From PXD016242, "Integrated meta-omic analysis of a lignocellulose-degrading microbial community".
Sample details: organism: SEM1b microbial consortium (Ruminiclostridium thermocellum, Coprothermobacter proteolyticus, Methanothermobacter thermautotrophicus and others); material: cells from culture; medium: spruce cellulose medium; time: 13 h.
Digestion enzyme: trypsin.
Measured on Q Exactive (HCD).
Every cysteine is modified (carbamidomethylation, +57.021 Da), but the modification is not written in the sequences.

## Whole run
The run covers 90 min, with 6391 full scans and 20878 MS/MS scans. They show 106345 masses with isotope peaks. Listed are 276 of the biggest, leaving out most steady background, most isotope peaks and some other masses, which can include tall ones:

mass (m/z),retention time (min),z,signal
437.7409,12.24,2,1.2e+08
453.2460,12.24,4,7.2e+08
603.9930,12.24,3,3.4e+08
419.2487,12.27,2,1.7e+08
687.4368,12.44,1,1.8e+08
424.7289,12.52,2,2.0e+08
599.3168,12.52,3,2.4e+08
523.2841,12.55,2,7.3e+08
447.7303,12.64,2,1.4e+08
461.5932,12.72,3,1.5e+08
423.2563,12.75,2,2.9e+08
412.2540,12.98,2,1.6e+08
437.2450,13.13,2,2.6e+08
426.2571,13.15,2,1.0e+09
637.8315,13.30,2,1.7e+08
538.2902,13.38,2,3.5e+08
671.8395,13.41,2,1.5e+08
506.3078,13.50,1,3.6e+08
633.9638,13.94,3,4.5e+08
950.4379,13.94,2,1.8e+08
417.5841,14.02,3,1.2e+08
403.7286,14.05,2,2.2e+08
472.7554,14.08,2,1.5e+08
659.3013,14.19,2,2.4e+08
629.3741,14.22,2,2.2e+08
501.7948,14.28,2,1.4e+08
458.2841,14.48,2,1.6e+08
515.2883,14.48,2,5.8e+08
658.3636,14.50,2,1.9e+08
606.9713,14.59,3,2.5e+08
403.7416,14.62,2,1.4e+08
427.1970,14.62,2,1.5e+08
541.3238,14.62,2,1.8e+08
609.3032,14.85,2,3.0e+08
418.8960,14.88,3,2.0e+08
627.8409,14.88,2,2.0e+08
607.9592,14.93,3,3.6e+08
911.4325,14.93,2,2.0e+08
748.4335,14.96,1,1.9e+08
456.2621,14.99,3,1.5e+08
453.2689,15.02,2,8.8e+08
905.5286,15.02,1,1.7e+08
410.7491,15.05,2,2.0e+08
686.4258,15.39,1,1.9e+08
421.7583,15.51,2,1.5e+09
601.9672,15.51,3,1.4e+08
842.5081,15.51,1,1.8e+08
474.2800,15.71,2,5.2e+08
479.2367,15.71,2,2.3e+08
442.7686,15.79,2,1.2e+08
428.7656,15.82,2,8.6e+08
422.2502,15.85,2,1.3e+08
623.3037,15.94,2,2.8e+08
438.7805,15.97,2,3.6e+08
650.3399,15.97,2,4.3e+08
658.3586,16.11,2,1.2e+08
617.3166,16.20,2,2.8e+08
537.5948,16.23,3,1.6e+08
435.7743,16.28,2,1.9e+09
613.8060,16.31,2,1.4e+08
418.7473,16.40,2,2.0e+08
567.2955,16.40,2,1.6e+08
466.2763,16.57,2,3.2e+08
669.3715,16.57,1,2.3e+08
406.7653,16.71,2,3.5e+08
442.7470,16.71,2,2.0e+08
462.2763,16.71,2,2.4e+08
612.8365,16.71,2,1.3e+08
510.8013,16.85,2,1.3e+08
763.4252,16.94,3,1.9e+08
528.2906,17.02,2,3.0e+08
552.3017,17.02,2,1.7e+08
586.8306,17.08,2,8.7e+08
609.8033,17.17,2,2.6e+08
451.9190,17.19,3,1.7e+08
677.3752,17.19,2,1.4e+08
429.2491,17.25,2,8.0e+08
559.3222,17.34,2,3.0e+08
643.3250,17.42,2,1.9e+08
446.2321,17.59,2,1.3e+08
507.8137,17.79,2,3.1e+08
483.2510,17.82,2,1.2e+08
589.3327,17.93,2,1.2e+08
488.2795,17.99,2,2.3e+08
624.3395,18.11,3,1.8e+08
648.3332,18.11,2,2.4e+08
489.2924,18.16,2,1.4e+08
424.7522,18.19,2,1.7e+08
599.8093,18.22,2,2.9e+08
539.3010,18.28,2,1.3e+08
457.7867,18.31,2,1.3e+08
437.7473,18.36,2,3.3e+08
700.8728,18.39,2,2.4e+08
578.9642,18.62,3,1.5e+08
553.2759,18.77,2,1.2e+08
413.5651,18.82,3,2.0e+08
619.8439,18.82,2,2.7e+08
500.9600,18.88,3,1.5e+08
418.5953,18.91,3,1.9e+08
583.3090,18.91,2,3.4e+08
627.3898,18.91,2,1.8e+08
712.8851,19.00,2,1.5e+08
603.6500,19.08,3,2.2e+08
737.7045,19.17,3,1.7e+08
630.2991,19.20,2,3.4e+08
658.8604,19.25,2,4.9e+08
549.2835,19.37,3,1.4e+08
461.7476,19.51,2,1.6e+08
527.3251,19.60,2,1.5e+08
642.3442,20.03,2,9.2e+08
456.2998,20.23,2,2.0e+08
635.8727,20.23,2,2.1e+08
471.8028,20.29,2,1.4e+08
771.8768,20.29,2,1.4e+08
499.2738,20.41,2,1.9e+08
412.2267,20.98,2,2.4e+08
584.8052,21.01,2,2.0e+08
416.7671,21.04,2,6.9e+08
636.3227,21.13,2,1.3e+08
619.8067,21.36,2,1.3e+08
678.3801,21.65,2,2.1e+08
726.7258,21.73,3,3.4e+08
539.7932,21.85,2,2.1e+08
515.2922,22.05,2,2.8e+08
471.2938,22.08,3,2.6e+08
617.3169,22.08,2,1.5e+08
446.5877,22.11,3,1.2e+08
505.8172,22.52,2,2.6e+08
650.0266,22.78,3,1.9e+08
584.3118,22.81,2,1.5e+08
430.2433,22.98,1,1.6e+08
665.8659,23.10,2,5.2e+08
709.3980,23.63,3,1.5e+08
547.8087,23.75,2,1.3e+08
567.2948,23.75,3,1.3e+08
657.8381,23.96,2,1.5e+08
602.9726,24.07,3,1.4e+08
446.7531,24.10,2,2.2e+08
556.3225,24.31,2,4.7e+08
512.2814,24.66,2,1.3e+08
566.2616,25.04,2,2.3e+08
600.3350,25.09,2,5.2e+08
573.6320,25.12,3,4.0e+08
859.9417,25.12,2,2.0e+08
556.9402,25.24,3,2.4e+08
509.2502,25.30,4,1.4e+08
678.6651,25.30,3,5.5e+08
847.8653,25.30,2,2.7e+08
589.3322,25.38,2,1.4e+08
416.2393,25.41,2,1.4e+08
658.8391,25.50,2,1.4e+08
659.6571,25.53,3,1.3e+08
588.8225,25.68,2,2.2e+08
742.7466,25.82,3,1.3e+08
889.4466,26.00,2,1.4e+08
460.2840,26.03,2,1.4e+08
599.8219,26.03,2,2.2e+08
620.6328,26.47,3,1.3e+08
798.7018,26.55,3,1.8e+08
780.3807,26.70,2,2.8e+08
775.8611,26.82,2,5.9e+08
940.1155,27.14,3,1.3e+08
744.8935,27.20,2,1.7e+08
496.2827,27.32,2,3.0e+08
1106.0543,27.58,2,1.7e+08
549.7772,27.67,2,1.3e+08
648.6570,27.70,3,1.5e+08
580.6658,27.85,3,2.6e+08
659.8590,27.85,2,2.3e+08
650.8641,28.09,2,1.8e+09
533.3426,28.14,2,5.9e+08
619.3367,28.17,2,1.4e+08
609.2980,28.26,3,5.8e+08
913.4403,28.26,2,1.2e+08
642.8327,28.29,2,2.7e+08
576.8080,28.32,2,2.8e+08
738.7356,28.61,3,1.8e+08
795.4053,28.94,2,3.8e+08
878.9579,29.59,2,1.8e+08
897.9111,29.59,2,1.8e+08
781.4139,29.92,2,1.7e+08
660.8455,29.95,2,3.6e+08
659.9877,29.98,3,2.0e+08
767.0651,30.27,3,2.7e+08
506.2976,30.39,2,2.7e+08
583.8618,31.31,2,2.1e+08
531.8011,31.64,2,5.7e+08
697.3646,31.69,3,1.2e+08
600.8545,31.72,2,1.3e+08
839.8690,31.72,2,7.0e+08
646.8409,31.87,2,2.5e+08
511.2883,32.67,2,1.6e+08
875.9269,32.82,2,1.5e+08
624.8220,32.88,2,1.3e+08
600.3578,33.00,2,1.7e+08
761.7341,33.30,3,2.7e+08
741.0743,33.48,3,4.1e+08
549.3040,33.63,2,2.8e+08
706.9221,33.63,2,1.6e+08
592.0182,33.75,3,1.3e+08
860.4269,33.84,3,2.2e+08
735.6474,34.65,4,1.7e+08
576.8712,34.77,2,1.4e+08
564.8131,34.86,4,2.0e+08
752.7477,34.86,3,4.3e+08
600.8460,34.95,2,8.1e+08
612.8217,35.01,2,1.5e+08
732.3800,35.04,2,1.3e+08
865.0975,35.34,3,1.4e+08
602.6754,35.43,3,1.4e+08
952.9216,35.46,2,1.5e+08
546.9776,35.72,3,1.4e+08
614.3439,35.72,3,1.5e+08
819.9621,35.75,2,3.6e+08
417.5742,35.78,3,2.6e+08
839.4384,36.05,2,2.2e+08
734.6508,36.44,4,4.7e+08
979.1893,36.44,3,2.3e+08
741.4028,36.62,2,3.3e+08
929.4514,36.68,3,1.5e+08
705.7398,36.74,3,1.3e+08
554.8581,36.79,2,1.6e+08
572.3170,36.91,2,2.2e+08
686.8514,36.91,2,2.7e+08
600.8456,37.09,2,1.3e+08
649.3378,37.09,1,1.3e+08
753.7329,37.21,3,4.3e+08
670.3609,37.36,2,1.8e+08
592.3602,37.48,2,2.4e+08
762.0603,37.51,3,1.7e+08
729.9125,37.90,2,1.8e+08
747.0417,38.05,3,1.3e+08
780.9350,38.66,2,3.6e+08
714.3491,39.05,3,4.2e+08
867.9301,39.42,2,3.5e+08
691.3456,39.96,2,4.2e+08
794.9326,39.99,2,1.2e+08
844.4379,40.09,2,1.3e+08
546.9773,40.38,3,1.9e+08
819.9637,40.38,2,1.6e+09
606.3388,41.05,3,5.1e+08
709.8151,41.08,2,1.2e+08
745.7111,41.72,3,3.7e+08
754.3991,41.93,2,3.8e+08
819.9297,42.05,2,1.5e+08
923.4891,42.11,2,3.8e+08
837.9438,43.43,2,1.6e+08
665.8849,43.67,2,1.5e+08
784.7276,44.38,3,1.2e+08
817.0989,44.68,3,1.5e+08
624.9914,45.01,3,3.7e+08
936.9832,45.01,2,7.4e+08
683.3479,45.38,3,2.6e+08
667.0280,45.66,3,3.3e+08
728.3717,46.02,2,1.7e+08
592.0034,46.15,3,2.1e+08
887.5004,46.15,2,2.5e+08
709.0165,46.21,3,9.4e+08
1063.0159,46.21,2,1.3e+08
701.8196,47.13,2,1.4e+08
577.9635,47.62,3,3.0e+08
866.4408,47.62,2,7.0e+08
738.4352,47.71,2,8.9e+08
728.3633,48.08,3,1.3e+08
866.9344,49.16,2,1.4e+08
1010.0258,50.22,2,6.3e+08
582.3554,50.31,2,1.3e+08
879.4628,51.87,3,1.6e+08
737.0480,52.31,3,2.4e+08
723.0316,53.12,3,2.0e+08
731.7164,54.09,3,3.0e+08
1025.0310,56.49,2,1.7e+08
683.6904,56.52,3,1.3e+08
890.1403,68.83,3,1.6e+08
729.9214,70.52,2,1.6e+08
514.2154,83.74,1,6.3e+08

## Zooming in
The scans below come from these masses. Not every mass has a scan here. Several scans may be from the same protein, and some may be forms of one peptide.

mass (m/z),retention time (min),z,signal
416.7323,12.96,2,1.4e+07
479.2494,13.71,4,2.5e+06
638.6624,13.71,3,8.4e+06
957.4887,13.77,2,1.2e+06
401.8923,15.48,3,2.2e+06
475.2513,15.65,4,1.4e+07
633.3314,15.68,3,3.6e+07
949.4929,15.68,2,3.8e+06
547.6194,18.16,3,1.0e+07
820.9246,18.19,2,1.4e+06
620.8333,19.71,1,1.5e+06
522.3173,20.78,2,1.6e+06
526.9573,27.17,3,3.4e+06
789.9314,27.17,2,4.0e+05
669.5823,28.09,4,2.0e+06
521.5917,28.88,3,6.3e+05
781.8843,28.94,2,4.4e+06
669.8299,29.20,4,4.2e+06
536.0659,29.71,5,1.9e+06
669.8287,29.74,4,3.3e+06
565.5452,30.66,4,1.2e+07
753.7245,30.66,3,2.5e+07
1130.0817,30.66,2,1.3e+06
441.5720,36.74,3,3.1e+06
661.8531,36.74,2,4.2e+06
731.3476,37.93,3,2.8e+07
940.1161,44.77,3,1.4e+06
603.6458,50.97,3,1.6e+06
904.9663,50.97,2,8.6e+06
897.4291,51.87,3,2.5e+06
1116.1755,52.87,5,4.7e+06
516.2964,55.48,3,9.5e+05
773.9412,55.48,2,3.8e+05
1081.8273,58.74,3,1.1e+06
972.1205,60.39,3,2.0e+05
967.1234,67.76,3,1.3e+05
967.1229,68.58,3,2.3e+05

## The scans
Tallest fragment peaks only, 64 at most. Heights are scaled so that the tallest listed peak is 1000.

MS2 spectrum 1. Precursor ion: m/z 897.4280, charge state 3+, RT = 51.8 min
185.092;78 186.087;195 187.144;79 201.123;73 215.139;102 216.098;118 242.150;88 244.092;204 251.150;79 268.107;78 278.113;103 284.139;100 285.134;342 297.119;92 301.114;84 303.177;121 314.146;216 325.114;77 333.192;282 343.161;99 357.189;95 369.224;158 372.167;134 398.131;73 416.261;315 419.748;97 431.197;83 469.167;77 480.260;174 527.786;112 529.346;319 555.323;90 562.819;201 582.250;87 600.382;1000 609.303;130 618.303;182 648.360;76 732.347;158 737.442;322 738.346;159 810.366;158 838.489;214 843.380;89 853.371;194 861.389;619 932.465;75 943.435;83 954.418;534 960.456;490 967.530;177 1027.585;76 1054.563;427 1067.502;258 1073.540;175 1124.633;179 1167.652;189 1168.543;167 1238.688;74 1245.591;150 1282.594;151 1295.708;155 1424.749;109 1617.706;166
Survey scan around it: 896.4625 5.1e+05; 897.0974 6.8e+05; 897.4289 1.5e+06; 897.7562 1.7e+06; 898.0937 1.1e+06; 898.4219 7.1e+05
Best candidate: FHSFVNEVIGDYNTLTDEEFWK, 90%
Explained peaks: b7 (861.389); y7 (954.418); b8 (960.456); b2 (285.134); y2 (333.192); y8 (1067.502); internal-NE (244.092); y6 (853.371); b5 (618.303); b9 (1073.540); y3 (480.260); y9 (1168.543); y13 (1617.706); y5 (738.346); b6 (732.347); y10 (1282.594); b11 (1245.591); b3 (372.167); y4 (609.303); internal-NT (216.098); internal-YN (278.113); internal-TL (215.139); internal-VNE (343.161); b7-H2O (843.380); b7++ (431.197); b8-NH3 (943.435); internal-TL-CO (187.144); a8 (932.465)

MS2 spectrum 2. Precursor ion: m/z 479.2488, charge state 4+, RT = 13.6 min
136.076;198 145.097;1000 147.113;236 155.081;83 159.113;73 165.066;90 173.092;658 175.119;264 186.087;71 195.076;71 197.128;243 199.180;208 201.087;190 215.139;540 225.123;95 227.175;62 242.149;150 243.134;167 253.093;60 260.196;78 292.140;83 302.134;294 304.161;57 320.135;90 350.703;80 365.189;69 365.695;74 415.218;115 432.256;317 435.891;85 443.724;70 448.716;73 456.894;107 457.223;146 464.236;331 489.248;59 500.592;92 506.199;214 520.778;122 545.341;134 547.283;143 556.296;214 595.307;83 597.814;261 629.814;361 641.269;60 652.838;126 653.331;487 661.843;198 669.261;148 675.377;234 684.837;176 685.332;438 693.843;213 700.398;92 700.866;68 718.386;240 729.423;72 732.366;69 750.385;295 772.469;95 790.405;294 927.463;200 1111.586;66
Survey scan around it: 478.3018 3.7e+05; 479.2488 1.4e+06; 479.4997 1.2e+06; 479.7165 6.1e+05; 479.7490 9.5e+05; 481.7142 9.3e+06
Best candidate: TAEIIQM(ox)ALHDKDREK, 99%
Explained peaks: a2 (145.097); b2 (173.092); internal-EI-CO (215.139); y11-NH3++ (685.332); y10++ (629.814); y7++ (464.236); y3 (432.256); y12++ (750.385); b3 (302.134); y6 (790.405); y10-CH4SO++ (597.814); y12-CH4SO++ (718.386); y1 (147.113); y5 (675.377); y9++ (556.296); y11++ (693.843); internal-II-CO (199.180); y7 (927.463); y11-CH4SO++ (661.843); internal-AE (201.087); y11-H2O++ (684.837); internal-EI (243.134); internal-IQ (242.149); y4 (547.283); y8++ (520.778); b4 (415.218); internal-EI-H2O (225.123); y12+++ (500.592); b2-H2O (155.081); y9 (1111.586); internal-II (227.175); internal-HD (253.093)

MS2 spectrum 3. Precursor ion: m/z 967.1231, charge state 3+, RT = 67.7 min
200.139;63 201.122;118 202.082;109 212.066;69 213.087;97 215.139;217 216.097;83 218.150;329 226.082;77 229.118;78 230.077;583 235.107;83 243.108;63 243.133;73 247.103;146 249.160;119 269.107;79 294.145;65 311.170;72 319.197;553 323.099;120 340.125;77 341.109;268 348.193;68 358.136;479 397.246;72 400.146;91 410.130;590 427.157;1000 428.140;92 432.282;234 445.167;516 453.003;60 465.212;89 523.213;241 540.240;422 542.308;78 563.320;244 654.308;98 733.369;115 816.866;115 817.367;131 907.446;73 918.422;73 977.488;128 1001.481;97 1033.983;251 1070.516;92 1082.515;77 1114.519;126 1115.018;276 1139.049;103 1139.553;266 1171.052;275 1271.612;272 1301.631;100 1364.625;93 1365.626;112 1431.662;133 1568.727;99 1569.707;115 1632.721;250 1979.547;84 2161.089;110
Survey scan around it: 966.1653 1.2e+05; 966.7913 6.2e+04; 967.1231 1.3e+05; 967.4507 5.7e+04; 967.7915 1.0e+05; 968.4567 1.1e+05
Best candidate: DNQSIIYATFLHMFM(ox)YNTEMLTAK as its M+1 isotope, 95%
Explained peaks: b4-H2O (427.157); b2 (230.077); y3 (319.197); b4 (445.167); b3 (358.136); b5-H2O (540.240); y2 (218.150); y18++ isotope (1115.018); y19++ (1171.052); b3-NH3 (341.109); y19-CH4SO++ isotope (1139.553); y13 (1632.721); y5 (563.320); y4 (432.282); internal-LT (215.139); y12-CH4SO (1431.662); b7-NH3 (817.367); y18++ (1114.519); y2-NH3 (201.122); y13++ (816.866); y11 isotope (1365.626); a2 (202.082); y19-CH4SO++ (1139.049); y13-CH4SO (1568.727); b6-NH3 (654.308); y11 (1364.625); y9 (1070.516); b4-NH3 (428.140); internal-QS (216.097); internal-YA (235.107); internal-HM (269.107); b3-H2O (340.125); y18-CH4SO++ (1082.515); y8 (907.446); b2-H2O (212.066); internal-IYA (348.193); internal-NQ (243.108); y2-H2O (200.139)

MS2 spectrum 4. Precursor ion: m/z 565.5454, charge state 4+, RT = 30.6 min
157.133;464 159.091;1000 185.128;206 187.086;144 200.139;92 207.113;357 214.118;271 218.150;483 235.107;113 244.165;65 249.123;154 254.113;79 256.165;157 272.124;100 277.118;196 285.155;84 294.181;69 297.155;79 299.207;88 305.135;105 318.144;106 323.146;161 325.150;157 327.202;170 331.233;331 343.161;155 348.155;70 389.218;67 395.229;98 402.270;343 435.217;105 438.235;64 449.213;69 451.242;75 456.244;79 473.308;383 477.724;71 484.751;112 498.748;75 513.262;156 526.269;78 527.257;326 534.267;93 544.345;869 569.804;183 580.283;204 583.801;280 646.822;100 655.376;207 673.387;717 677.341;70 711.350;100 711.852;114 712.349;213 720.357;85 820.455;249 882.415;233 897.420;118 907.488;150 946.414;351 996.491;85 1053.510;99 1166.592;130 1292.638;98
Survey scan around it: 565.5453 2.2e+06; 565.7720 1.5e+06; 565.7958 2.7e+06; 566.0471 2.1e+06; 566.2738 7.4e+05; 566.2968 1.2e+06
Best candidate: NAHKEPGYVGLWSFEAAALAK, 99%
Explained peaks: imm(W) (159.091); y6 (544.345); y7 (673.387); y2 (218.150); y5 (473.308); internal-SF-CO (207.113); y4 (402.270); y3 (331.233); b10++ (527.257); b11++ (583.801); internal-AAA (214.118); y8 (820.455); y7-H2O (655.376); b5 (580.283); internal-FE (277.118); internal-AAAL (327.202); b3 (323.146); internal-AAL (256.165); internal-EAAA (343.161); internal-FE-CO (249.123); y9 (907.488); b11 (1166.592); b8 (897.420); b13-H2O++ isotope (711.852); internal-SF (235.107); internal-PGY (318.144); b3-H2O (305.135); internal-EAA (272.124); b13-H2O++ (711.350); b10 (1053.510); internal-LWSF (534.267); y2-H2O (200.139); b13++ (720.357); b9 (996.491); internal-EAA-H2O (254.113); b4 (451.242); b9++ (498.748); b6 (677.341); internal-FEA (348.155); b8++ (449.213)
Another precursor seems to contribute: ALSM(ox)WMTFK [z=2] - b2 (185.128); y2 (294.181); y3 (395.229); y4 (526.269); y5 (712.349); y7 (946.414)

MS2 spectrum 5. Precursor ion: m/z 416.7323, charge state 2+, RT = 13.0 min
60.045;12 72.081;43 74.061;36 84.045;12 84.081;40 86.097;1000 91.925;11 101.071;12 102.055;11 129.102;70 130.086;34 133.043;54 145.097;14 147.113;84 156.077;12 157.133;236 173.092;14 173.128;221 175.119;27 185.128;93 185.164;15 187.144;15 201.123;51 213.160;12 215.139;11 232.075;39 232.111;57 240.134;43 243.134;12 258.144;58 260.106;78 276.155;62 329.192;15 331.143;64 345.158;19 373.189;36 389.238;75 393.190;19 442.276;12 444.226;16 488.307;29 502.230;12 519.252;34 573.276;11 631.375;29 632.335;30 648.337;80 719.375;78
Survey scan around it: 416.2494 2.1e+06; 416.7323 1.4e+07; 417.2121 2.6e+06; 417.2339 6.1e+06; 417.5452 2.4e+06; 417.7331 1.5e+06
Best candidate: LACVIEK, 99%
Explained peaks: imm(L/I) (86.097); a2 (157.133); b2 (185.128); y1 (147.113); y5 (648.337); y6 (719.375); internal-CV (260.106); y3 (389.238); y1-H2O (129.102); internal-ACV (331.143); y2 (276.155); y2-H2O (258.144); internal-CV-CO (232.111); imm(C(cam)) (133.043); imm(V) (72.081); imm(K-NH3) (84.081); internal-AC (232.075); internal-CVI (373.189); y1-NH3 (130.086); y4 (488.307); b3 (345.158); b4 (444.226); internal-VI-CO (185.164); internal-CVIE (502.230); internal-IE (243.134); internal-VI (213.160); imm(E-H2O) (84.045); imm(E) (102.055); internal-IE-CO (215.139)

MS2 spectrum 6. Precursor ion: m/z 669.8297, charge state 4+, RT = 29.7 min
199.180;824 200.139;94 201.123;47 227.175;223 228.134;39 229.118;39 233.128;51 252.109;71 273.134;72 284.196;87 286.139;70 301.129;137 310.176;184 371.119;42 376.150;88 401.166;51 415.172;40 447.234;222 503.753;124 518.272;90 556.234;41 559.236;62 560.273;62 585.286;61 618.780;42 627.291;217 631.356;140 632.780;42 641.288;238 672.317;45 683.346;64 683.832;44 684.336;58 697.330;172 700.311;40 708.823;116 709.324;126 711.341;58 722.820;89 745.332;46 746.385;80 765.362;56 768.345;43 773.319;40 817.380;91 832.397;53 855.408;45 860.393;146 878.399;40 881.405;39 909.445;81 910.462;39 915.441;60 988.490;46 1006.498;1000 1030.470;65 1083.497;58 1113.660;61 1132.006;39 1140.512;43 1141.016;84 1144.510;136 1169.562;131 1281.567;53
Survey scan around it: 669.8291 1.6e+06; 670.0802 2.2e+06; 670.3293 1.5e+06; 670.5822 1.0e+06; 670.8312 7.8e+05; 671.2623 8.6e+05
Best candidate: ILGLDDSALKDN(deam)NHYPYDLAHYK, 50%; alternatively ILGLDDSALKDNN(deam)HYPYDLAHYK, 50%
The doubt is over which residue is modified.
Explained peaks (best match): y8 (1006.498); a2 (199.180); b2 (227.175); y3 (447.234); y2 (310.176); internal-PYDLAH (697.330); y5 (631.356); internal-HY (301.129); y9 (1169.562); y8++ (503.753); y21+++ (817.380); y4 (518.272); internal-PYD (376.150); b3 (284.196); y19++ isotope (1141.016); y7 (909.445); y6 (746.385); internal-HY-CO (273.134); internal-NH (252.109); internal-GLD (286.139); internal-PYDLA (560.273); y9++ (585.286); internal-GLDD (401.166); internal-LD-CO (201.123); y8-H2O (988.490); y19++ (1140.512); y12++ (768.345); internal-NHY (415.172); y19-NH3++ (1132.006); internal-LD (229.118)

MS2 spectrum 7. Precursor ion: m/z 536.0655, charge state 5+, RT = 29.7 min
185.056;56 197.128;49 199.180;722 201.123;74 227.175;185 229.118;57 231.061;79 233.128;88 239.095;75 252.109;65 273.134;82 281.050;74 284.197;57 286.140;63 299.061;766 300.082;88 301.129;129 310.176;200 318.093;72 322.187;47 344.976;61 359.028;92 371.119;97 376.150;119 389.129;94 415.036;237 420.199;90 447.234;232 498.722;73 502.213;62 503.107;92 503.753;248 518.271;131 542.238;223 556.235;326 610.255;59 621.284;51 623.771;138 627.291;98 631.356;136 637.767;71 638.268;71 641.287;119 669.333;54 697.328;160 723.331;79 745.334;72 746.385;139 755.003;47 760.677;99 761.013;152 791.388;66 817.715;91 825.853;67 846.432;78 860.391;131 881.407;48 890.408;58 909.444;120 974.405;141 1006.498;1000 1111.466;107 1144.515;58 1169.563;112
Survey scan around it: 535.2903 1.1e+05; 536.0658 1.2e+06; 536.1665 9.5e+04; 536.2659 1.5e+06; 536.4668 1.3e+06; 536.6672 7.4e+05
Best candidate: ILGLDDSALKDN(deam)NHYPYDLAHYK, 45%; alternatively ILGLDDSALKDNN(deam)HYPYDLAHYK, 45%
The doubt is over which residue is modified.
Explained peaks (best match): y8 (1006.498); a2 (199.180); y8++ (503.753); y3 (447.234); y2 (310.176); b2 (227.175); internal-PYDLAH (697.328); y19+++ isotope (761.013); y6 (746.385); y5 (631.356); y4 (518.271); y7 (909.444); internal-PYD (376.150); y9 (1169.563); y19+++ (760.677); internal-DDSA (389.129); internal-DDS-H2O (300.082); internal-DDS (318.093); internal-GLD (286.140); b3 (284.197); internal-LAH (322.187)

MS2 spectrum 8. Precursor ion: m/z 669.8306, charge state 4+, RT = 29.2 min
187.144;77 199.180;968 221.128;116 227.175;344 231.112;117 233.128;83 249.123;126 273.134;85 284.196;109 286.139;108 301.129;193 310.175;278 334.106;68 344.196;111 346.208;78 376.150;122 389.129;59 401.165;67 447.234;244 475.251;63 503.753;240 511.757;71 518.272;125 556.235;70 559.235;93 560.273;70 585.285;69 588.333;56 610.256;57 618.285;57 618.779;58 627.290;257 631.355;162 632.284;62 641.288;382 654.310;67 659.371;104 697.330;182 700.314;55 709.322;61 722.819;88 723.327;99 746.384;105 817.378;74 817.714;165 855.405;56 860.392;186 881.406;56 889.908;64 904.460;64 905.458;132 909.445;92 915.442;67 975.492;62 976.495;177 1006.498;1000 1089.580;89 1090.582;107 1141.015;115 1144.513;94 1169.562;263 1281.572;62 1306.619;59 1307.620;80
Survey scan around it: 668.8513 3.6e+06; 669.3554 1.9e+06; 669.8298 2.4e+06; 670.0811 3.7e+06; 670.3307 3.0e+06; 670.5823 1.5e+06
Best candidate: ILGLDDSALKDNN(deam)HYPYDLAHYK, 45%; alternatively ILGLDDSALKDN(deam)NHYPYDLAHYK, 45%
The doubt is over which residue is modified.
Explained peaks (best match): y8 (1006.498); a2 (199.180); b2 (227.175); y2 (310.175); y9 (1169.562); y3 (447.234); y8++ (503.753); internal-HY (301.129); internal-PYDLAH (697.330); y21+++ isotope (817.714); y5 (631.355); y4 (518.272); internal-PYD (376.150); b3 (284.196); internal-GLD (286.139); y6 (746.384); y7 (909.445); internal-HY-CO (273.134); y10 isotope (1307.620); y21+++ (817.378); internal-PYDLA (560.273); y9++ (585.285); internal-GLDD (401.165); y14++ (889.908); y10 (1306.619); internal-DDSA (389.129)

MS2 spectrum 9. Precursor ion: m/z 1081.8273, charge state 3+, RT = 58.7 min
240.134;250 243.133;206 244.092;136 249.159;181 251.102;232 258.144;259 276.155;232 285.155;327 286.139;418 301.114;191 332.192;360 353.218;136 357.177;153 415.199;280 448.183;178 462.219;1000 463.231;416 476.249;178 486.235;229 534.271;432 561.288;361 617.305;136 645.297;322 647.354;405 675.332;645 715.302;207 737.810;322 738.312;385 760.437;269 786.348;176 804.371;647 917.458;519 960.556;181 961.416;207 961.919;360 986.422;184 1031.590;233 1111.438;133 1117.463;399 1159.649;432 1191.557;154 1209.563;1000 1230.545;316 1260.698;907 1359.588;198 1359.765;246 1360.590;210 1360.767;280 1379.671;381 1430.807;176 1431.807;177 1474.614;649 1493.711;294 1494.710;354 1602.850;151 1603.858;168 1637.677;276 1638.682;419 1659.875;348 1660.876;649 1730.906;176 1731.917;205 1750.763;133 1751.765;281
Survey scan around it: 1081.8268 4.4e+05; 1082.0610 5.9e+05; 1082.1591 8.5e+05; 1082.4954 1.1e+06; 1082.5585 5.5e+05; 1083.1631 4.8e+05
Best candidate: YSLGSHPDEMIEDYLNGIEYLENVGEEK, 99%
Explained peaks: y4 (462.219); y10 (1209.563); b13 (1474.614); y7 (804.371); y6 (675.332); y8 (917.458); b14 isotope (1638.682); internal-VGE (286.139); b10 (1117.463); b13++ isotope (738.312); y12 (1379.671); y5 (561.288); b17++ isotope (961.919); y13 isotope (1494.710); internal-LNG (285.155); b13++ (737.810); b6 (645.297); b11 (1230.545); y13 (1493.711); b14 (1637.677); y2-H2O (258.144); y2 (276.155); b2 (251.102); b12 isotope (1360.590); b17++ (961.416); internal-IE (243.133); b12 (1359.588); b9 (986.422); y10-H2O (1191.557); internal-LEN (357.177); internal-EN (244.092); a6 (617.305); b15 (1750.763)

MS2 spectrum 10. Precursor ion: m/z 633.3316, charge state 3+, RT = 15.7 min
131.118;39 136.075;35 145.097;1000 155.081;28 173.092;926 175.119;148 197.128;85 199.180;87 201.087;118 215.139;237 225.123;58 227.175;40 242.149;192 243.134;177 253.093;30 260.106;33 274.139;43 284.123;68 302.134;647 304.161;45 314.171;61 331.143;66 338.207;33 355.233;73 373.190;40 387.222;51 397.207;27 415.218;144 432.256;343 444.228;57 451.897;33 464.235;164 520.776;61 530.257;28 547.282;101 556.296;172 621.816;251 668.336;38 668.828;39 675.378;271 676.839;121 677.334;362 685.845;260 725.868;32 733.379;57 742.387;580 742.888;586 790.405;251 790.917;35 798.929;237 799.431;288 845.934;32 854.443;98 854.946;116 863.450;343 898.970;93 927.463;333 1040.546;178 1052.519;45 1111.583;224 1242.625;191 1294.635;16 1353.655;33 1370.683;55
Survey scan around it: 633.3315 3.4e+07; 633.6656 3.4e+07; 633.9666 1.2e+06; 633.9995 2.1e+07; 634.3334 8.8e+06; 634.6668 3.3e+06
Compared with scan 2, the neutral mass is about 15.99 Da lighter. The peaks in common include scan 2's y4, y5, y6, y7, y7++, y8++, y9 and y9++. Moved by the same mass, divided by the ion's charge: scan 2's y10++ to 621.816, y11++ to 685.845, y12++ to 742.387.
Best candidate: TAEIIQMALHDKDREK, 99%
Explained peaks: a2 (145.097); b2 (173.092); b3 (302.134); y12++ isotope (742.888); y12++ (742.387); y11-NH3++ (677.334); y3 (432.256); y14++ (863.450); y7 (927.463); y13++ isotope (799.431); y5 (675.378); y11++ (685.845); y10++ (621.816); y6 (790.405); internal-EI-CO (215.139); y13++ (798.929); y9 (1111.583); internal-IQ (242.149); y10 (1242.625); y8 (1040.546); internal-EI (243.134); y9++ (556.296); y7++ (464.235); b4 (415.218); y11-H2O++ (676.839); internal-AE (201.087); y14-H2O++ isotope (854.946); y4 (547.282); y14-H2O++ (854.443); y15++ (898.970); internal-II-CO (199.180); internal-IIQ (355.233); b3-H2O (284.123); internal-QMA (331.143); internal-AEI (314.171); y8++ (520.776); internal-EI-H2O (225.123); internal-IQMA (444.228); y12-H2O++ (733.379); y11 (1370.683); a4 (387.222); a3 (274.139); internal-IQM (373.190); internal-II (227.175); y11-NH3 (1353.655); internal-QM (260.106); internal-HD (253.093); y4-NH3 (530.257); b2-H2O (155.081); b4-H2O (397.207)

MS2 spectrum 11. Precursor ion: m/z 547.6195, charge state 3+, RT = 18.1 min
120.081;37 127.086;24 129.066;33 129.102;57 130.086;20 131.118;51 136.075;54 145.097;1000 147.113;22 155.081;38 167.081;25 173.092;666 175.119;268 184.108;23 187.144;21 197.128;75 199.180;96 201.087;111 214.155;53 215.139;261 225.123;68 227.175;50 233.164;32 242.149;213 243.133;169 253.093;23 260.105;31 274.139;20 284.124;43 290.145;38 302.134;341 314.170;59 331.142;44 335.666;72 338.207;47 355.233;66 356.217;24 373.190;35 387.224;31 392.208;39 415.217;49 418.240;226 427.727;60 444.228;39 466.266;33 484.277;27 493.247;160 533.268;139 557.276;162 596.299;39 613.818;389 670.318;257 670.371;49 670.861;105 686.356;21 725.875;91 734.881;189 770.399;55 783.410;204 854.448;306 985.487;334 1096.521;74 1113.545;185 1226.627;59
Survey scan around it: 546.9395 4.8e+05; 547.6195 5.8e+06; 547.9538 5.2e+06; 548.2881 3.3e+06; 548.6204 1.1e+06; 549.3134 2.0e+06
Compared with scan 10, this peptide measures about 257.14 Da lighter. Shared peaks include that scan's b2, b3 and b4. Moved by the same mass, divided by the ion's charge: scan 10's y3 to 175.119 (y1 here), y4 to 290.145 (y2 here), y5 to 418.240 (y3 here), y6 to 533.268 (y4 here), y7++ to 335.666 (y5++ here).
Best candidate: TAEIIQMALHDKDR, 99%
Explained peaks: a2 (145.097); b2 (173.092); y10++ (613.818); b3 (302.134); y8 (985.487); y7 (854.448); y1 (175.119); internal-EI-CO (215.139); y3 (418.240); internal-IQ (242.149); y6 (783.410); y12++ (734.881); y9 (1113.545); internal-EI (243.133); y9++ (557.276); y8++ (493.247); y4 (533.268); internal-AE (201.087); internal-II-CO (199.180); y12-H2O++ (725.875); y9-NH3 (1096.521); y5++ (335.666); internal-EI-H2O (225.123); internal-IIQ (355.233); y7++ (427.727); y10 (1226.627); internal-AEI (314.170); y13++ (770.399); internal-IQ-CO (214.155); internal-II (227.175); b4 (415.217); internal-EII-H2O (338.207); internal-QMA (331.142); b3-H2O (284.124); internal-IQMA (444.228); y6++ (392.208); b2-H2O (155.081); y2 (290.145); internal-IQM (373.190); internal-QM (260.105); a4 (387.224); internal-EIIQ (484.277); internal-EII (356.217); internal-HD (253.093); a3 (274.139)

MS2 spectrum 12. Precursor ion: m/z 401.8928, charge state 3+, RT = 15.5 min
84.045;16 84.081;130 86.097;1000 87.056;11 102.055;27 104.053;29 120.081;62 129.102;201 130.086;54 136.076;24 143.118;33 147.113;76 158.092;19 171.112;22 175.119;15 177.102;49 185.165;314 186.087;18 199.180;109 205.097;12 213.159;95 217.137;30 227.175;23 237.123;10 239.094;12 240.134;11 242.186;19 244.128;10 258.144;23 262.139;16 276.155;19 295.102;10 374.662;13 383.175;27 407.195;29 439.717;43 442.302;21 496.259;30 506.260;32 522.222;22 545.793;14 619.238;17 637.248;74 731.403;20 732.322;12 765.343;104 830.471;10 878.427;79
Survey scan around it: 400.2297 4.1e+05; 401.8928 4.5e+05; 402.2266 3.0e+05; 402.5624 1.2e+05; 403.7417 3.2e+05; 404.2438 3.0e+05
Best candidate: IVILKDDMEK, 95%
Explained peaks: imm(L/I) (86.097); a2 (185.165); y1-H2O (129.102); imm(K-NH3) (84.081); internal-IL-CO (199.180); y6 (765.343); b2 (213.159); y7 (878.427); y1 (147.113); y5 (637.248); y1-NH3 (130.086); y7++ (439.717); y8++ (496.259); y3 (407.195); imm(M) (104.053); y6++ (383.175); imm(E) (102.055); y2-H2O (258.144); internal-IL (227.175); y4 (522.222); internal-LK (242.186); y2 (276.155); y5-H2O (619.238); imm(E-H2O) (84.045); y9++ (545.793); y6-NH3++ (374.662); internal-KD (244.128)

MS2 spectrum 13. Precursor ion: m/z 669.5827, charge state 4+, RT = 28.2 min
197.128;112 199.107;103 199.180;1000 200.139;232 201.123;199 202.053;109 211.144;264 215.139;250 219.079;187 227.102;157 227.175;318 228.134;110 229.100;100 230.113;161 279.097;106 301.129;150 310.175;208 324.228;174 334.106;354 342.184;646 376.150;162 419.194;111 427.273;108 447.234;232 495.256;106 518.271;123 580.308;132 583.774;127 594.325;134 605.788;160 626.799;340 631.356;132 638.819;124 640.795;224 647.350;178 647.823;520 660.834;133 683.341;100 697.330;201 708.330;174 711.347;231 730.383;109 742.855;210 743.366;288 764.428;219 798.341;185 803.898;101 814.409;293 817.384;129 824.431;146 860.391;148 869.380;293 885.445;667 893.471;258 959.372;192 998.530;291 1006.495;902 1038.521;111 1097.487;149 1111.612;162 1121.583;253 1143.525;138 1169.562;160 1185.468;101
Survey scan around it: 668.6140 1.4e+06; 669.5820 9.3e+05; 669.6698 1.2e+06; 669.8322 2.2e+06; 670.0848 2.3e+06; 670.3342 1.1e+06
Best candidate: ILGLDDSALKDNNHYPYDLAHYK, 90%
Explained peaks: a2 (199.180); y8 (1006.495); b2 (227.175); y3 (447.234); y2 (310.175); internal-PYDLAH (697.330); internal-PYD (376.150); y9 (1169.562); y5 (631.356); y4 (518.271)

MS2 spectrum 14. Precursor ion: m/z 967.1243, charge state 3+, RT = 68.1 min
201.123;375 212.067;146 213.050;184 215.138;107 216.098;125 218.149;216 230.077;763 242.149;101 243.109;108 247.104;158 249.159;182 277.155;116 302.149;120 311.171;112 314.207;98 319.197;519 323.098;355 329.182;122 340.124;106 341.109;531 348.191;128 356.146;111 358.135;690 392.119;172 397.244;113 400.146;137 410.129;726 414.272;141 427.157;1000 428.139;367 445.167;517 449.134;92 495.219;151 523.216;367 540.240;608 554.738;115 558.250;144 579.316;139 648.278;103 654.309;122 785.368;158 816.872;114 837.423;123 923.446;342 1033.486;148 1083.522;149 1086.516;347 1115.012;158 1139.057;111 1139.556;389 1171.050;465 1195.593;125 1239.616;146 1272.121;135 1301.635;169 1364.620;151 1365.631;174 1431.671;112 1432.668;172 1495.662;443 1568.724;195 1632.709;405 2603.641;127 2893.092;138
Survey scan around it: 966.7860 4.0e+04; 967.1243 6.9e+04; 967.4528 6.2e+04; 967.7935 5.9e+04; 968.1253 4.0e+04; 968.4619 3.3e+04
Best candidate: DNQSIIYATFLHMFMYNTEM(ox)LTAK as its M+1 isotope, 99%
Explained peaks: b4-H2O (427.157); b2 (230.077); b3 (358.135); b5-H2O (540.240); b3-NH3 (341.109); y3 (319.197); b4 (445.167); y19++ (1171.050); y12 (1495.662); y13 (1632.709); y19-CH4SO++ isotope (1139.556); y2-NH3 (201.123); b4-NH3 (428.139); y9 (1086.516); y8 (923.446); y2 (218.149); y13-CH4SO (1568.724); b2-NH3 (213.050); internal-IY-CO (249.159); y11 isotope (1365.631); y12-CH4SO isotope (1432.668); y11 (1364.620); b2-H2O (212.067); b5 (558.250); y4-H2O (414.272); y5 (579.316); internal-IYA (348.191); internal-QS (216.098); internal-QSI (329.182); b6-NH3 (654.309); internal-IY (277.155); y12-CH4SO (1431.671); internal-QSI-H2O (311.171); y19-CH4SO++ (1139.057); internal-NQ (243.109); internal-LT (215.138); b3-H2O (340.124); internal-SII (314.207)

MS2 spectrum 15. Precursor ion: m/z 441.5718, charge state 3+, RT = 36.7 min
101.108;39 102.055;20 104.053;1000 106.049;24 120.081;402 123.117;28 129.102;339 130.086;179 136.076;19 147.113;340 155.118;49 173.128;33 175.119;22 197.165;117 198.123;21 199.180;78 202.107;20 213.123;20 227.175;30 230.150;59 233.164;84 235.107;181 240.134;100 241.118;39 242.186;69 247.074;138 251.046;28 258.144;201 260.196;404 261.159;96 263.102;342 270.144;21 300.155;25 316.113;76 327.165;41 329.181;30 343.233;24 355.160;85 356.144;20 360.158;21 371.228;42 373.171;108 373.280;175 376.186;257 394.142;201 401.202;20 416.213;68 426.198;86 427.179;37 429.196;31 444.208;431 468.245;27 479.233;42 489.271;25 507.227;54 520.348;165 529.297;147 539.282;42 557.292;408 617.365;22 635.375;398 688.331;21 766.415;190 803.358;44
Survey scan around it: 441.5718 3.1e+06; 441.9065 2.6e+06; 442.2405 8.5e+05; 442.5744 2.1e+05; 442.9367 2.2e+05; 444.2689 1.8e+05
Best candidate: KEDALMDFLLK, 99%
Explained peaks: imm(M) (104.053); b4 (444.208); b5 (557.292); y2 (260.196); imm(F) (120.081); y5 (635.375); internal-DF (263.102); y1 (147.113); y1-H2O (129.102); internal-DFL (376.186); b2 (258.144); internal-MDF (394.142); y6 (766.415); internal-DF-CO (235.107); y1-NH3 (130.086); y3 (373.280); y4 (520.348); a5 (529.297); internal-MD (247.074); b3 (373.171); b2-H2O (240.134); internal-FL (261.159); b4-H2O (426.198); b3-H2O (355.160); internal-FL-CO (233.164); internal-LL-CO (199.180); internal-EDA (316.113); y2-H2O (242.186); a4 (416.213); a2 (230.150); internal-LMDF (507.227); b7 (803.358); b5-H2O (539.282); a1 (101.108); b2-NH3 (241.118); b4-NH3 (427.179); internal-EDAL (429.196); internal-LL (227.175); internal-DAL (300.155); internal-DFLL (489.271); y5-H2O (617.365); b5-H2O++ (270.144); b6 (688.331); internal-LMD (360.158); imm(E) (102.055); b3-NH3 (356.144)

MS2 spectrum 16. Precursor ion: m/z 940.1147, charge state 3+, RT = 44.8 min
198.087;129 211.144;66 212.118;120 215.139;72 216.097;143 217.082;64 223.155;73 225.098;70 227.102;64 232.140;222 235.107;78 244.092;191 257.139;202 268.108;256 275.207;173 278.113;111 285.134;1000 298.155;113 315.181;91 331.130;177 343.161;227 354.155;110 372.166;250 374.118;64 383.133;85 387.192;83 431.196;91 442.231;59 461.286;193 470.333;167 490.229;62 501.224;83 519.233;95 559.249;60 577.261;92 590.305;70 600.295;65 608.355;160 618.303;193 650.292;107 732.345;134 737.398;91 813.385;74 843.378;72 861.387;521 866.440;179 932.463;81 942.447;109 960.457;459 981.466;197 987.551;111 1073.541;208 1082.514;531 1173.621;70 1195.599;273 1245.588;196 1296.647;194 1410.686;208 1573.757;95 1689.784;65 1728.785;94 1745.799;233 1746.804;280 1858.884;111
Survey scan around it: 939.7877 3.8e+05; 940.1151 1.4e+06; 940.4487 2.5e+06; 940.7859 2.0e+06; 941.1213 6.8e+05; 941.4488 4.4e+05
Against scan 1, this peptide measures about 128.06 Da heavier. The peaks in common include that scan's b3, b5, b6, b7, b7++, b8, b9 and b11. Moved by the same mass: that scan's y13 to 1745.799 (y14 here).
Best candidate: FHSFVNEVIGDYNTLTDEEFWKK, 99%
Explained peaks: b2 (285.134); y8 (1082.514); b7 (861.387); b8 (960.457); y14 isotope (1746.804); y9 (1195.599); b3 (372.166); y14 (1745.799); internal-VNE (343.161); y11 (1410.686); b9 (1073.541); a2 (257.139); y7 (981.466); b11 (1245.588); y10 (1296.647); b5 (618.303); y3 (461.286); internal-NE (244.092); y6 (866.440); y2 (275.207); y4 (608.355); internal-NT (216.097); b6 (732.345); internal-NT-H2O (198.087); y15 (1858.884); internal-YN (278.113); b3-H2O (354.155); b8-H2O (942.447); b4 (519.233); y12 (1573.757); y14-NH3 (1728.785); internal-WK (315.181); y5 (737.398); b7++ (431.196); b4-H2O (501.224); a8 (932.463); internal-SF (235.107); internal-TL (215.139); b7-H2O (843.378); a5 (590.305); internal-HS (225.098); b5-H2O (600.295); internal-TD (217.082); internal-DEE (374.118); internal-FVNE (490.229); internal-VNEV (442.231)

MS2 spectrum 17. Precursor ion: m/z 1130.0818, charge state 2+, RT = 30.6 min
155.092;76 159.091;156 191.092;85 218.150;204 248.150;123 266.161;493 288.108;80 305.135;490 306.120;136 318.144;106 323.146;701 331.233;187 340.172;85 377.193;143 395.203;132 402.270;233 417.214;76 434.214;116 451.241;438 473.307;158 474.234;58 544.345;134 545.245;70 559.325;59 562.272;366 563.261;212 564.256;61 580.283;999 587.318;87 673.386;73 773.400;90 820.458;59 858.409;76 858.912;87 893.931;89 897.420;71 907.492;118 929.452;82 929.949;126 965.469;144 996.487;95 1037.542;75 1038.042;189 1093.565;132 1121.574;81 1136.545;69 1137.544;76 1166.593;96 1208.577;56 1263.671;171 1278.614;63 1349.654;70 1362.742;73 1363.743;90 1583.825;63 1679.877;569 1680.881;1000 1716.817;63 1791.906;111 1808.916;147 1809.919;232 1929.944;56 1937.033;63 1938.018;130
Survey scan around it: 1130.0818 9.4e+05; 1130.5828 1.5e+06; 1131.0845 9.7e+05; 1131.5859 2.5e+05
The same neutral mass as scan 4, in a different charge state and at about the same time. Recurring here: that scan's y2, y3, y4, y5, y6, y7, y8 and y9.
Best candidate: NAHKEPGYVGLWSFEAAALAK, 99%
Explained peaks: y16 isotope (1680.881); b5 (580.283); b3 (323.146); y16 (1679.877); internal-HK (266.161); b3-H2O (305.135); b4 (451.241); b5-H2O (562.272); y4 (402.270); y17 isotope (1809.919); b5-NH3 (563.261); y2 (218.150); y3 (331.233); y12 (1263.671); y5 (473.307); imm(W) (159.091); y17 (1808.916); internal-HKE-H2O (377.193); b3-NH3 (306.120); y6 (544.345); internal-HKE (395.203); y10 (1093.565); b17++ isotope (929.949); y9 (907.492); b4-NH3 (434.214); y17-NH3 (1791.906); internal-PGY (318.144); b11 (1166.593); b9 (996.487); y13 isotope (1363.743); b16++ (893.931); b15++ isotope (858.912); internal-PGYVGL (587.318); b17++ (929.452); precursor-NH3++ (1121.574); b15++ (858.409); internal-PGYV (417.214); y19++ (1037.542); y13 (1362.742); y7 (673.386); b8 (897.420); y8 (820.458); internal-PGYVG (474.234)

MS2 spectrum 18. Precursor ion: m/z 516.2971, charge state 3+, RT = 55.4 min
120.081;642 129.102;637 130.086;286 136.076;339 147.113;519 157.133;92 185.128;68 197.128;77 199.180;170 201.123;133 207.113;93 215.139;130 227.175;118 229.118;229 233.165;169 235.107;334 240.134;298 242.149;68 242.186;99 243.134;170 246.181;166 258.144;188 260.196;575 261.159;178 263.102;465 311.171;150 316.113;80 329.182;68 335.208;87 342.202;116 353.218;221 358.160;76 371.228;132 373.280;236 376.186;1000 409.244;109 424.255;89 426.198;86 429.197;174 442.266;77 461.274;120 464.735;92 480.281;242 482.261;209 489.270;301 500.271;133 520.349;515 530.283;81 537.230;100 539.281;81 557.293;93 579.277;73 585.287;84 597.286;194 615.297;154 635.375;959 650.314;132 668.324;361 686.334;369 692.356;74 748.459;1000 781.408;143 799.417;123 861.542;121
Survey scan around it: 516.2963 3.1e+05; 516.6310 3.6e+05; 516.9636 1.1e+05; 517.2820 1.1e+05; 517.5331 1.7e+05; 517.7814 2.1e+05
Best candidate: Q(deam)KIEDALIDFLLK, 99%
Explained peaks: internal-IDF (376.186); y6 (748.459); y5 (635.375); imm(F) (120.081); y1-H2O (129.102); y2 (260.196); y1 (147.113); y4 (520.349); internal-DF (263.102); b6 (686.334); b6-H2O (668.324); internal-DF-CO (235.107); internal-LIDF (489.270); b2-H2O (240.134); y1-NH3 (130.086); y3 (373.280); internal-ID (229.118); b3-H2O (353.218); b4-H2O (482.261); b5-H2O (597.286); b2 (258.144); internal-FL (261.159); internal-IEDA (429.197); internal-IE (243.134); internal-LI-CO (199.180); internal-FL-CO (233.165); b5 (615.297); b7-H2O (781.408); internal-ID-CO (201.123); b4 (500.271); b3 (371.228); internal-IE-CO (215.139); b7 (799.417); y7 (861.542); internal-LI (227.175); internal-LID (342.202); y2-H2O (242.186); internal-AL-CO (157.133); internal-EDA (316.113); internal-IED (358.160); internal-AL (185.128)

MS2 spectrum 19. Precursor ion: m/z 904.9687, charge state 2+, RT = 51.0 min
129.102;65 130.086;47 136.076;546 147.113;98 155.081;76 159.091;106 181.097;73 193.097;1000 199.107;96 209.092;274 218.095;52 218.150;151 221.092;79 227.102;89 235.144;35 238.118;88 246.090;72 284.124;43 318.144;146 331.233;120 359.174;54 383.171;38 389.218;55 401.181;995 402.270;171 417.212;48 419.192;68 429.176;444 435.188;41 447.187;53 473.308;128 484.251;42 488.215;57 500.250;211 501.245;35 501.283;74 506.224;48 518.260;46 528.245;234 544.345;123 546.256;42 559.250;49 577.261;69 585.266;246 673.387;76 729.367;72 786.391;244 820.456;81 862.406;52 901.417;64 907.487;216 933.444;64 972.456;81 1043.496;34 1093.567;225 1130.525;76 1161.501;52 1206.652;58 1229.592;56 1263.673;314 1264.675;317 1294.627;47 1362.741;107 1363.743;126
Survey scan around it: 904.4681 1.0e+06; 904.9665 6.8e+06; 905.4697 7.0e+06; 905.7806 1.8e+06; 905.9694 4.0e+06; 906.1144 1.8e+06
Compared with scan 17, the neutral mass is about 450.23 Da lighter. Shared peaks include scan 17's y5, y6, y7, y8, y9, y10, y12 and y13. Shifted by that mass: scan 17's b8 to 447.187 (b4 here), b9 to 546.256 (b5 here).
Best candidate: EPGYVGLWSFEAAALAK, 99%
Explained peaks: internal-GY-CO (193.097); imm(Y) (136.076); b4-H2O (429.176); y12 isotope (1264.675); y12 (1263.673); b2-H2O (209.092); b6-H2O (585.266); b5-H2O (528.245); y10 (1093.567); y9 (907.487); y4 (402.270); y2 (218.150); internal-PGY (318.144); y5 (473.308); y13 isotope (1363.743); y6 (544.345); y3 (331.233); y13 (1362.741); imm(W) (159.091); y1 (147.113); a2 (199.107); b2 (227.102); y8 (820.456); internal-GY (221.092); internal-PG (155.081); y7 (673.387); a4 (419.192); y1-H2O (129.102); y11 (1206.652); b4 (447.187); internal-PGYV (417.212); y1-NH3 (130.086); a5 (518.260); b3 (284.124); b5 (546.256); internal-SFEA (435.188)

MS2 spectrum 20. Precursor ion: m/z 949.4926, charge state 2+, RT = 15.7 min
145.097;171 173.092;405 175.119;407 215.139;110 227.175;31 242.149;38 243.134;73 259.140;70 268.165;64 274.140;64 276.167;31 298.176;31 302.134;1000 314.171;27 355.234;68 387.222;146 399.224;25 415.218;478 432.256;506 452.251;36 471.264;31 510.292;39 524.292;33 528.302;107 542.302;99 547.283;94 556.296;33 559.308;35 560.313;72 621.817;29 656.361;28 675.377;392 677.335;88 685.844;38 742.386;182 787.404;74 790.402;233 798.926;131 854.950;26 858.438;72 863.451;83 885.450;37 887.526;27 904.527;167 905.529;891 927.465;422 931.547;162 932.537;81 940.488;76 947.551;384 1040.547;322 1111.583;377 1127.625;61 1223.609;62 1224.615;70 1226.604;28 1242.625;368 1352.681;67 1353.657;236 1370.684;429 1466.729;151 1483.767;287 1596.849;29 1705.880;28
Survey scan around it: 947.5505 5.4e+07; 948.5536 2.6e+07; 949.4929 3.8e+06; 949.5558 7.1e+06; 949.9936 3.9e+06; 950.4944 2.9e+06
The same neutral mass as scan 10, at another charge and at about the same time. Shared peaks include scan 10's y9++, y10, y10++, y11, y11++, y12++, y13++ and y14++.
Best candidate: TAEIIQMALHDKDREK, 99%
Explained peaks: b3 (302.134); y3 (432.256); b4 (415.218); y11 (1370.684); y7 (927.465); b2 (173.092); y5 (675.377); y9 (1111.583); y10 (1242.625); y8 (1040.547); y12 (1483.767); y11-NH3 (1353.657); y6 (790.402); y12++ (742.386); a2 (145.097); b13 (1466.729); a4 (387.222); y13++ (798.926); internal-EI-CO (215.139); b5 (528.302); y4 (547.283); y11-NH3++ (677.335); y14++ (863.451); precursor-H2O++ (940.488); b7 (787.404); internal-EI (243.134); b8 (858.438); y10-H2O (1224.615); internal-IIQ (355.234); y11-H2O (1352.681); a3 (274.140); b11 (1223.609); b5-H2O (510.292); y11++ (685.844); internal-IQ (242.149); y9++ (556.296); internal-II (227.175); y13 (1596.849); y10++ (621.817); b6 (656.361); internal-AEI (314.171)

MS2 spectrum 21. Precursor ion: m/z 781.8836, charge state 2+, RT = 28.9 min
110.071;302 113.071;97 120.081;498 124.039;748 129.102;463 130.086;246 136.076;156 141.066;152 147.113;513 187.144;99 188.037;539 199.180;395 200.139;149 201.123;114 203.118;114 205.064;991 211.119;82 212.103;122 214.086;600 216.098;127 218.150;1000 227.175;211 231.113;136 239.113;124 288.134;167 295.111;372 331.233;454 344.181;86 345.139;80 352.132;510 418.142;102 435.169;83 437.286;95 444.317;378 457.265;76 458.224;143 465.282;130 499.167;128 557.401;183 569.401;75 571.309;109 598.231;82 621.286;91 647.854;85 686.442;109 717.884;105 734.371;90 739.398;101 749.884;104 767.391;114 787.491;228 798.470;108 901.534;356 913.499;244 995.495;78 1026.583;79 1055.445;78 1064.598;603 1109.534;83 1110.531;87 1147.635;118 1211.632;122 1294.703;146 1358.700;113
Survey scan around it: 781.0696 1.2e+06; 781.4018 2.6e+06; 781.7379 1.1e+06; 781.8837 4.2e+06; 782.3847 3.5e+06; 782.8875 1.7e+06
Best candidate: GM(ox)FM(ox)YNTEILIAK, 99%
Explained peaks: y2 (218.150); b2 (205.064); y9 (1064.598); y1 (147.113); b3 (352.132); imm(F) (120.081); y1-H2O (129.102); y3 (331.233); internal-IL-CO (199.180); y4 (444.317); internal-M(ox)F (295.111); y8 (901.534); y1-NH3 (130.086); y7 (787.491); internal-IL (227.175); y5 (557.401); b3-CH4SO (288.134); imm(Y) (136.076); b2-CH4SO (141.066); y2-H2O (200.139); y11-CH4SO (1294.703); internal-NTEI (458.224); b4 (499.167); internal-NT (216.098); y10 (1211.632); y10-CH4SO (1147.635); y2-NH3 (201.123); y11 (1358.700); y6 (686.442); precursor-CH4SO++ (749.884); internal-TEI (344.181); b4-CH4SO (435.169); b5-CH4SO (598.231); internal-NTE (345.139); b9-CH4SO (1055.445); internal-TEIL (457.265)

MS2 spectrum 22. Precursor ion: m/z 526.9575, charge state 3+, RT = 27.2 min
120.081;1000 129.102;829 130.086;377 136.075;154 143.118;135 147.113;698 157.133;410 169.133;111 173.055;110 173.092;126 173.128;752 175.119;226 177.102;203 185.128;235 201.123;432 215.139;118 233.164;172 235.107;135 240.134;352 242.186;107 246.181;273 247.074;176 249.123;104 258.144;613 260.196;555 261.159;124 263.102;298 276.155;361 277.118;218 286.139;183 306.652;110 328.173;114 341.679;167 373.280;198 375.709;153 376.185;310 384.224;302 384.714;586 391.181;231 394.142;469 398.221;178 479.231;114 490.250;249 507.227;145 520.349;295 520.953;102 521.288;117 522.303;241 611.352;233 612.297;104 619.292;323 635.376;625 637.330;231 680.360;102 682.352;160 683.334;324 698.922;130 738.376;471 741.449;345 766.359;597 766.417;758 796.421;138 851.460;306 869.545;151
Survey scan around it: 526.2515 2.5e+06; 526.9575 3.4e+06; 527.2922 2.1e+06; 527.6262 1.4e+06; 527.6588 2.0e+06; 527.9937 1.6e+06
Against scan 15, the neutral mass is about 256.16 Da heavier. Shared peaks include scan 15's y1, y2, y3, y4, y5 and y6.
Best candidate: QKKEDALMDFLLK, 99%
Explained peaks: b2-H2O++ (120.081); y1-H2O (129.102); y6 (766.417); y1 (147.113); y5 (635.376); y2 (260.196); internal-MDF (394.142); y1-NH3 (130.086); b2-NH3 (240.134); b6-NH3 (683.334); internal-DFL (376.185); y4 (520.349); y3 (373.280); b7-H2O++ (398.221); b6-H2O++ (341.679); b6-H2O (682.352); internal-LMDF (507.227); b7-NH3 (796.421); precursor-H2O+++ isotope (521.288); b5-NH3++ (306.652); y2-H2O (242.186); b5-NH3 (612.297); precursor-H2O+++ (520.953)

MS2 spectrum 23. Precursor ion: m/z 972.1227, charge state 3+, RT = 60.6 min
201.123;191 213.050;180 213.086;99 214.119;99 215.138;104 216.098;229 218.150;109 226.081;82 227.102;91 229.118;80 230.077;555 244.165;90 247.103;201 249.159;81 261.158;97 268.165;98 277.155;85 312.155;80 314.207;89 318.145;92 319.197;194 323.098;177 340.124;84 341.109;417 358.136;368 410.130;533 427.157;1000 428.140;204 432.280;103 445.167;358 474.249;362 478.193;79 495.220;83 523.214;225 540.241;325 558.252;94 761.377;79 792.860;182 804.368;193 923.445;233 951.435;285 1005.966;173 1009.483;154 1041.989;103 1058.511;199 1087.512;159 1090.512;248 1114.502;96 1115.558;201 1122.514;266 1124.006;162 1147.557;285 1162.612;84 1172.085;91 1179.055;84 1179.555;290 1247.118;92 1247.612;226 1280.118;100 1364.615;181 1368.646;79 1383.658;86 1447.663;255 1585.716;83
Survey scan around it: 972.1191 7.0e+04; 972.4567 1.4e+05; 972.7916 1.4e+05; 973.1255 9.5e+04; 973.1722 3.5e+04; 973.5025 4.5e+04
Best candidate: DNQSIIYATFLHM(ox)FMYNTEM(ox)LTAK, 80%; alternatively DNQSIIYATFLHMFM(ox)YNTEM(ox)LTAK, 10%
The doubt is over which residue is modified.
Explained peaks (best match): b4-H2O (427.157); b2 (230.077); b3-NH3 (341.109); b3 (358.136); b4 (445.167); b5-H2O (540.241); y18++ (1122.514); y12-CH4SO (1447.663); y18-CH4SO++ (1090.512); y8 (923.445); internal-QS (216.098); b4-NH3 (428.140); y3 (319.197); y2-NH3 (201.123); y11 (1364.615); b2-NH3 (213.050); y2 (218.150); internal-LT (215.138); y4 (432.280); internal-FL (261.158); b5 (558.252); internal-SII (314.207); internal-IY (277.155); b3-H2O (340.124); y19++ (1179.055); internal-IY-CO (249.159)

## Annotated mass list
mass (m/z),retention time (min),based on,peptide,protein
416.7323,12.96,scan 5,LACVIEK,DUF1911 domain-containing protein (A3DEP9)
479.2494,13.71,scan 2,TAEIIQM(ox)ALHDKDREK,DUF1911 domain-containing protein (A3DEP9)
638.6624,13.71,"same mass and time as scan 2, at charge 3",TAEIIQM(ox)ALHDKDREK,DUF1911 domain-containing protein (A3DEP9)
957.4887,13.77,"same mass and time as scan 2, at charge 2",TAEIIQM(ox)ALHDKDREK,DUF1911 domain-containing protein (A3DEP9)
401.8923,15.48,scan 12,IVILKDDMEK,DUF1911 domain-containing protein (A3DEP9)
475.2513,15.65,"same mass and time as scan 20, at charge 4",TAEIIQMALHDKDREK,DUF1911 domain-containing protein (A3DEP9)
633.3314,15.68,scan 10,TAEIIQMALHDKDREK,DUF1911 domain-containing protein (A3DEP9)
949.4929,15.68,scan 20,TAEIIQMALHDKDREK,DUF1911 domain-containing protein (A3DEP9)
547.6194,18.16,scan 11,TAEIIQMALHDKDR,DUF1911 domain-containing protein (A3DEP9)
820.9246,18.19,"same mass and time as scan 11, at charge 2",TAEIIQMALHDKDR,DUF1911 domain-containing protein (A3DEP9)
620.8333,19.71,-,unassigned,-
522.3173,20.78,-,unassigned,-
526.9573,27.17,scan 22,QKKEDALMDFLLK,DUF1911 domain-containing protein (A3DEP9)
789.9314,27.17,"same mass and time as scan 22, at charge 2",QKKEDALMDFLLK,DUF1911 domain-containing protein (A3DEP9)
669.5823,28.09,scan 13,ILGLDDSALKDNNHYPYDLAHYK,DUF1911 domain-containing protein (A3DEP9)
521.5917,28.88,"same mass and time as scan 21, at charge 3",GM(ox)FM(ox)YNTEILIAK,a variant or close relative of DUF1911 domain-containing protein (A3DEP9)
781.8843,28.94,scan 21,GM(ox)FM(ox)YNTEILIAK,a variant or close relative of DUF1911 domain-containing protein (A3DEP9)
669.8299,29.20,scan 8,ILGLDDSALKDNN(deam)HYPYDLAHYK (site uncertain),DUF1911 domain-containing protein (A3DEP9)
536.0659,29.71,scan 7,ILGLDDSALKDN(deam)NHYPYDLAHYK (site uncertain),DUF1911 domain-containing protein (A3DEP9)
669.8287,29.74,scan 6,ILGLDDSALKDN(deam)NHYPYDLAHYK (site uncertain),DUF1911 domain-containing protein (A3DEP9)
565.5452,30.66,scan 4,NAHKEPGYVGLWSFEAAALAK,DUF1911 domain-containing protein (A3DEP9)
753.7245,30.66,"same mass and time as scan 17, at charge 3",NAHKEPGYVGLWSFEAAALAK,DUF1911 domain-containing protein (A3DEP9)
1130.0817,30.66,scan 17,NAHKEPGYVGLWSFEAAALAK,DUF1911 domain-containing protein (A3DEP9)
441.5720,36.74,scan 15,KEDALMDFLLK,DUF1911 domain-containing protein (A3DEP9)
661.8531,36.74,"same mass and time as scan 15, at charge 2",KEDALMDFLLK,DUF1911 domain-containing protein (A3DEP9)
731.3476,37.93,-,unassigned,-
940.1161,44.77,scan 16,FHSFVNEVIGDYNTLTDEEFWKK,a variant or close relative of DUF1911 domain-containing protein (A3DEP9)
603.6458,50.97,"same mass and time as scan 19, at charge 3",EPGYVGLWSFEAAALAK,DUF1911 domain-containing protein (A3DEP9)
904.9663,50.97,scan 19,EPGYVGLWSFEAAALAK,DUF1911 domain-containing protein (A3DEP9)
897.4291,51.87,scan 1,FHSFVNEVIGDYNTLTDEEFWK,a variant or close relative of DUF1911 domain-containing protein (A3DEP9)
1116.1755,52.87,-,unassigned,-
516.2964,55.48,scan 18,Q(deam)KIEDALIDFLLK,a variant or close relative of DUF1911 domain-containing protein (A3DEP9)
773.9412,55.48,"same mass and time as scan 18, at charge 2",Q(deam)KIEDALIDFLLK,a variant or close relative of DUF1911 domain-containing protein (A3DEP9)
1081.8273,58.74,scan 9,YSLGSHPDEMIEDYLNGIEYLENVGEEK,DUF1911 domain-containing protein (A3DEP9)
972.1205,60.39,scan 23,DNQSIIYATFLHM(ox)FMYNTEM(ox)LTAK (site uncertain),DUF1911 domain-containing protein (A3DEP9)
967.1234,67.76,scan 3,DNQSIIYATFLHMFM(ox)YNTEMLTAK as its M+1 isotope,DUF1911 domain-containing protein (A3DEP9)
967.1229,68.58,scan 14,DNQSIIYATFLHMFMYNTEM(ox)LTAK as its M+1 isotope,DUF1911 domain-containing protein (A3DEP9)

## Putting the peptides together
- Scans 1, 2, 3, 4, 5, 6, 7, 8, 9, 10, 11, 12, 13, 14, 15, 16, 17, 18, 19, 20, 21, 22 and 23: 15 peptides of DUF1911 domain-containing protein (Cthe_1196, A3DEP9, Acetivibrio thermocellus) or of its close relatives.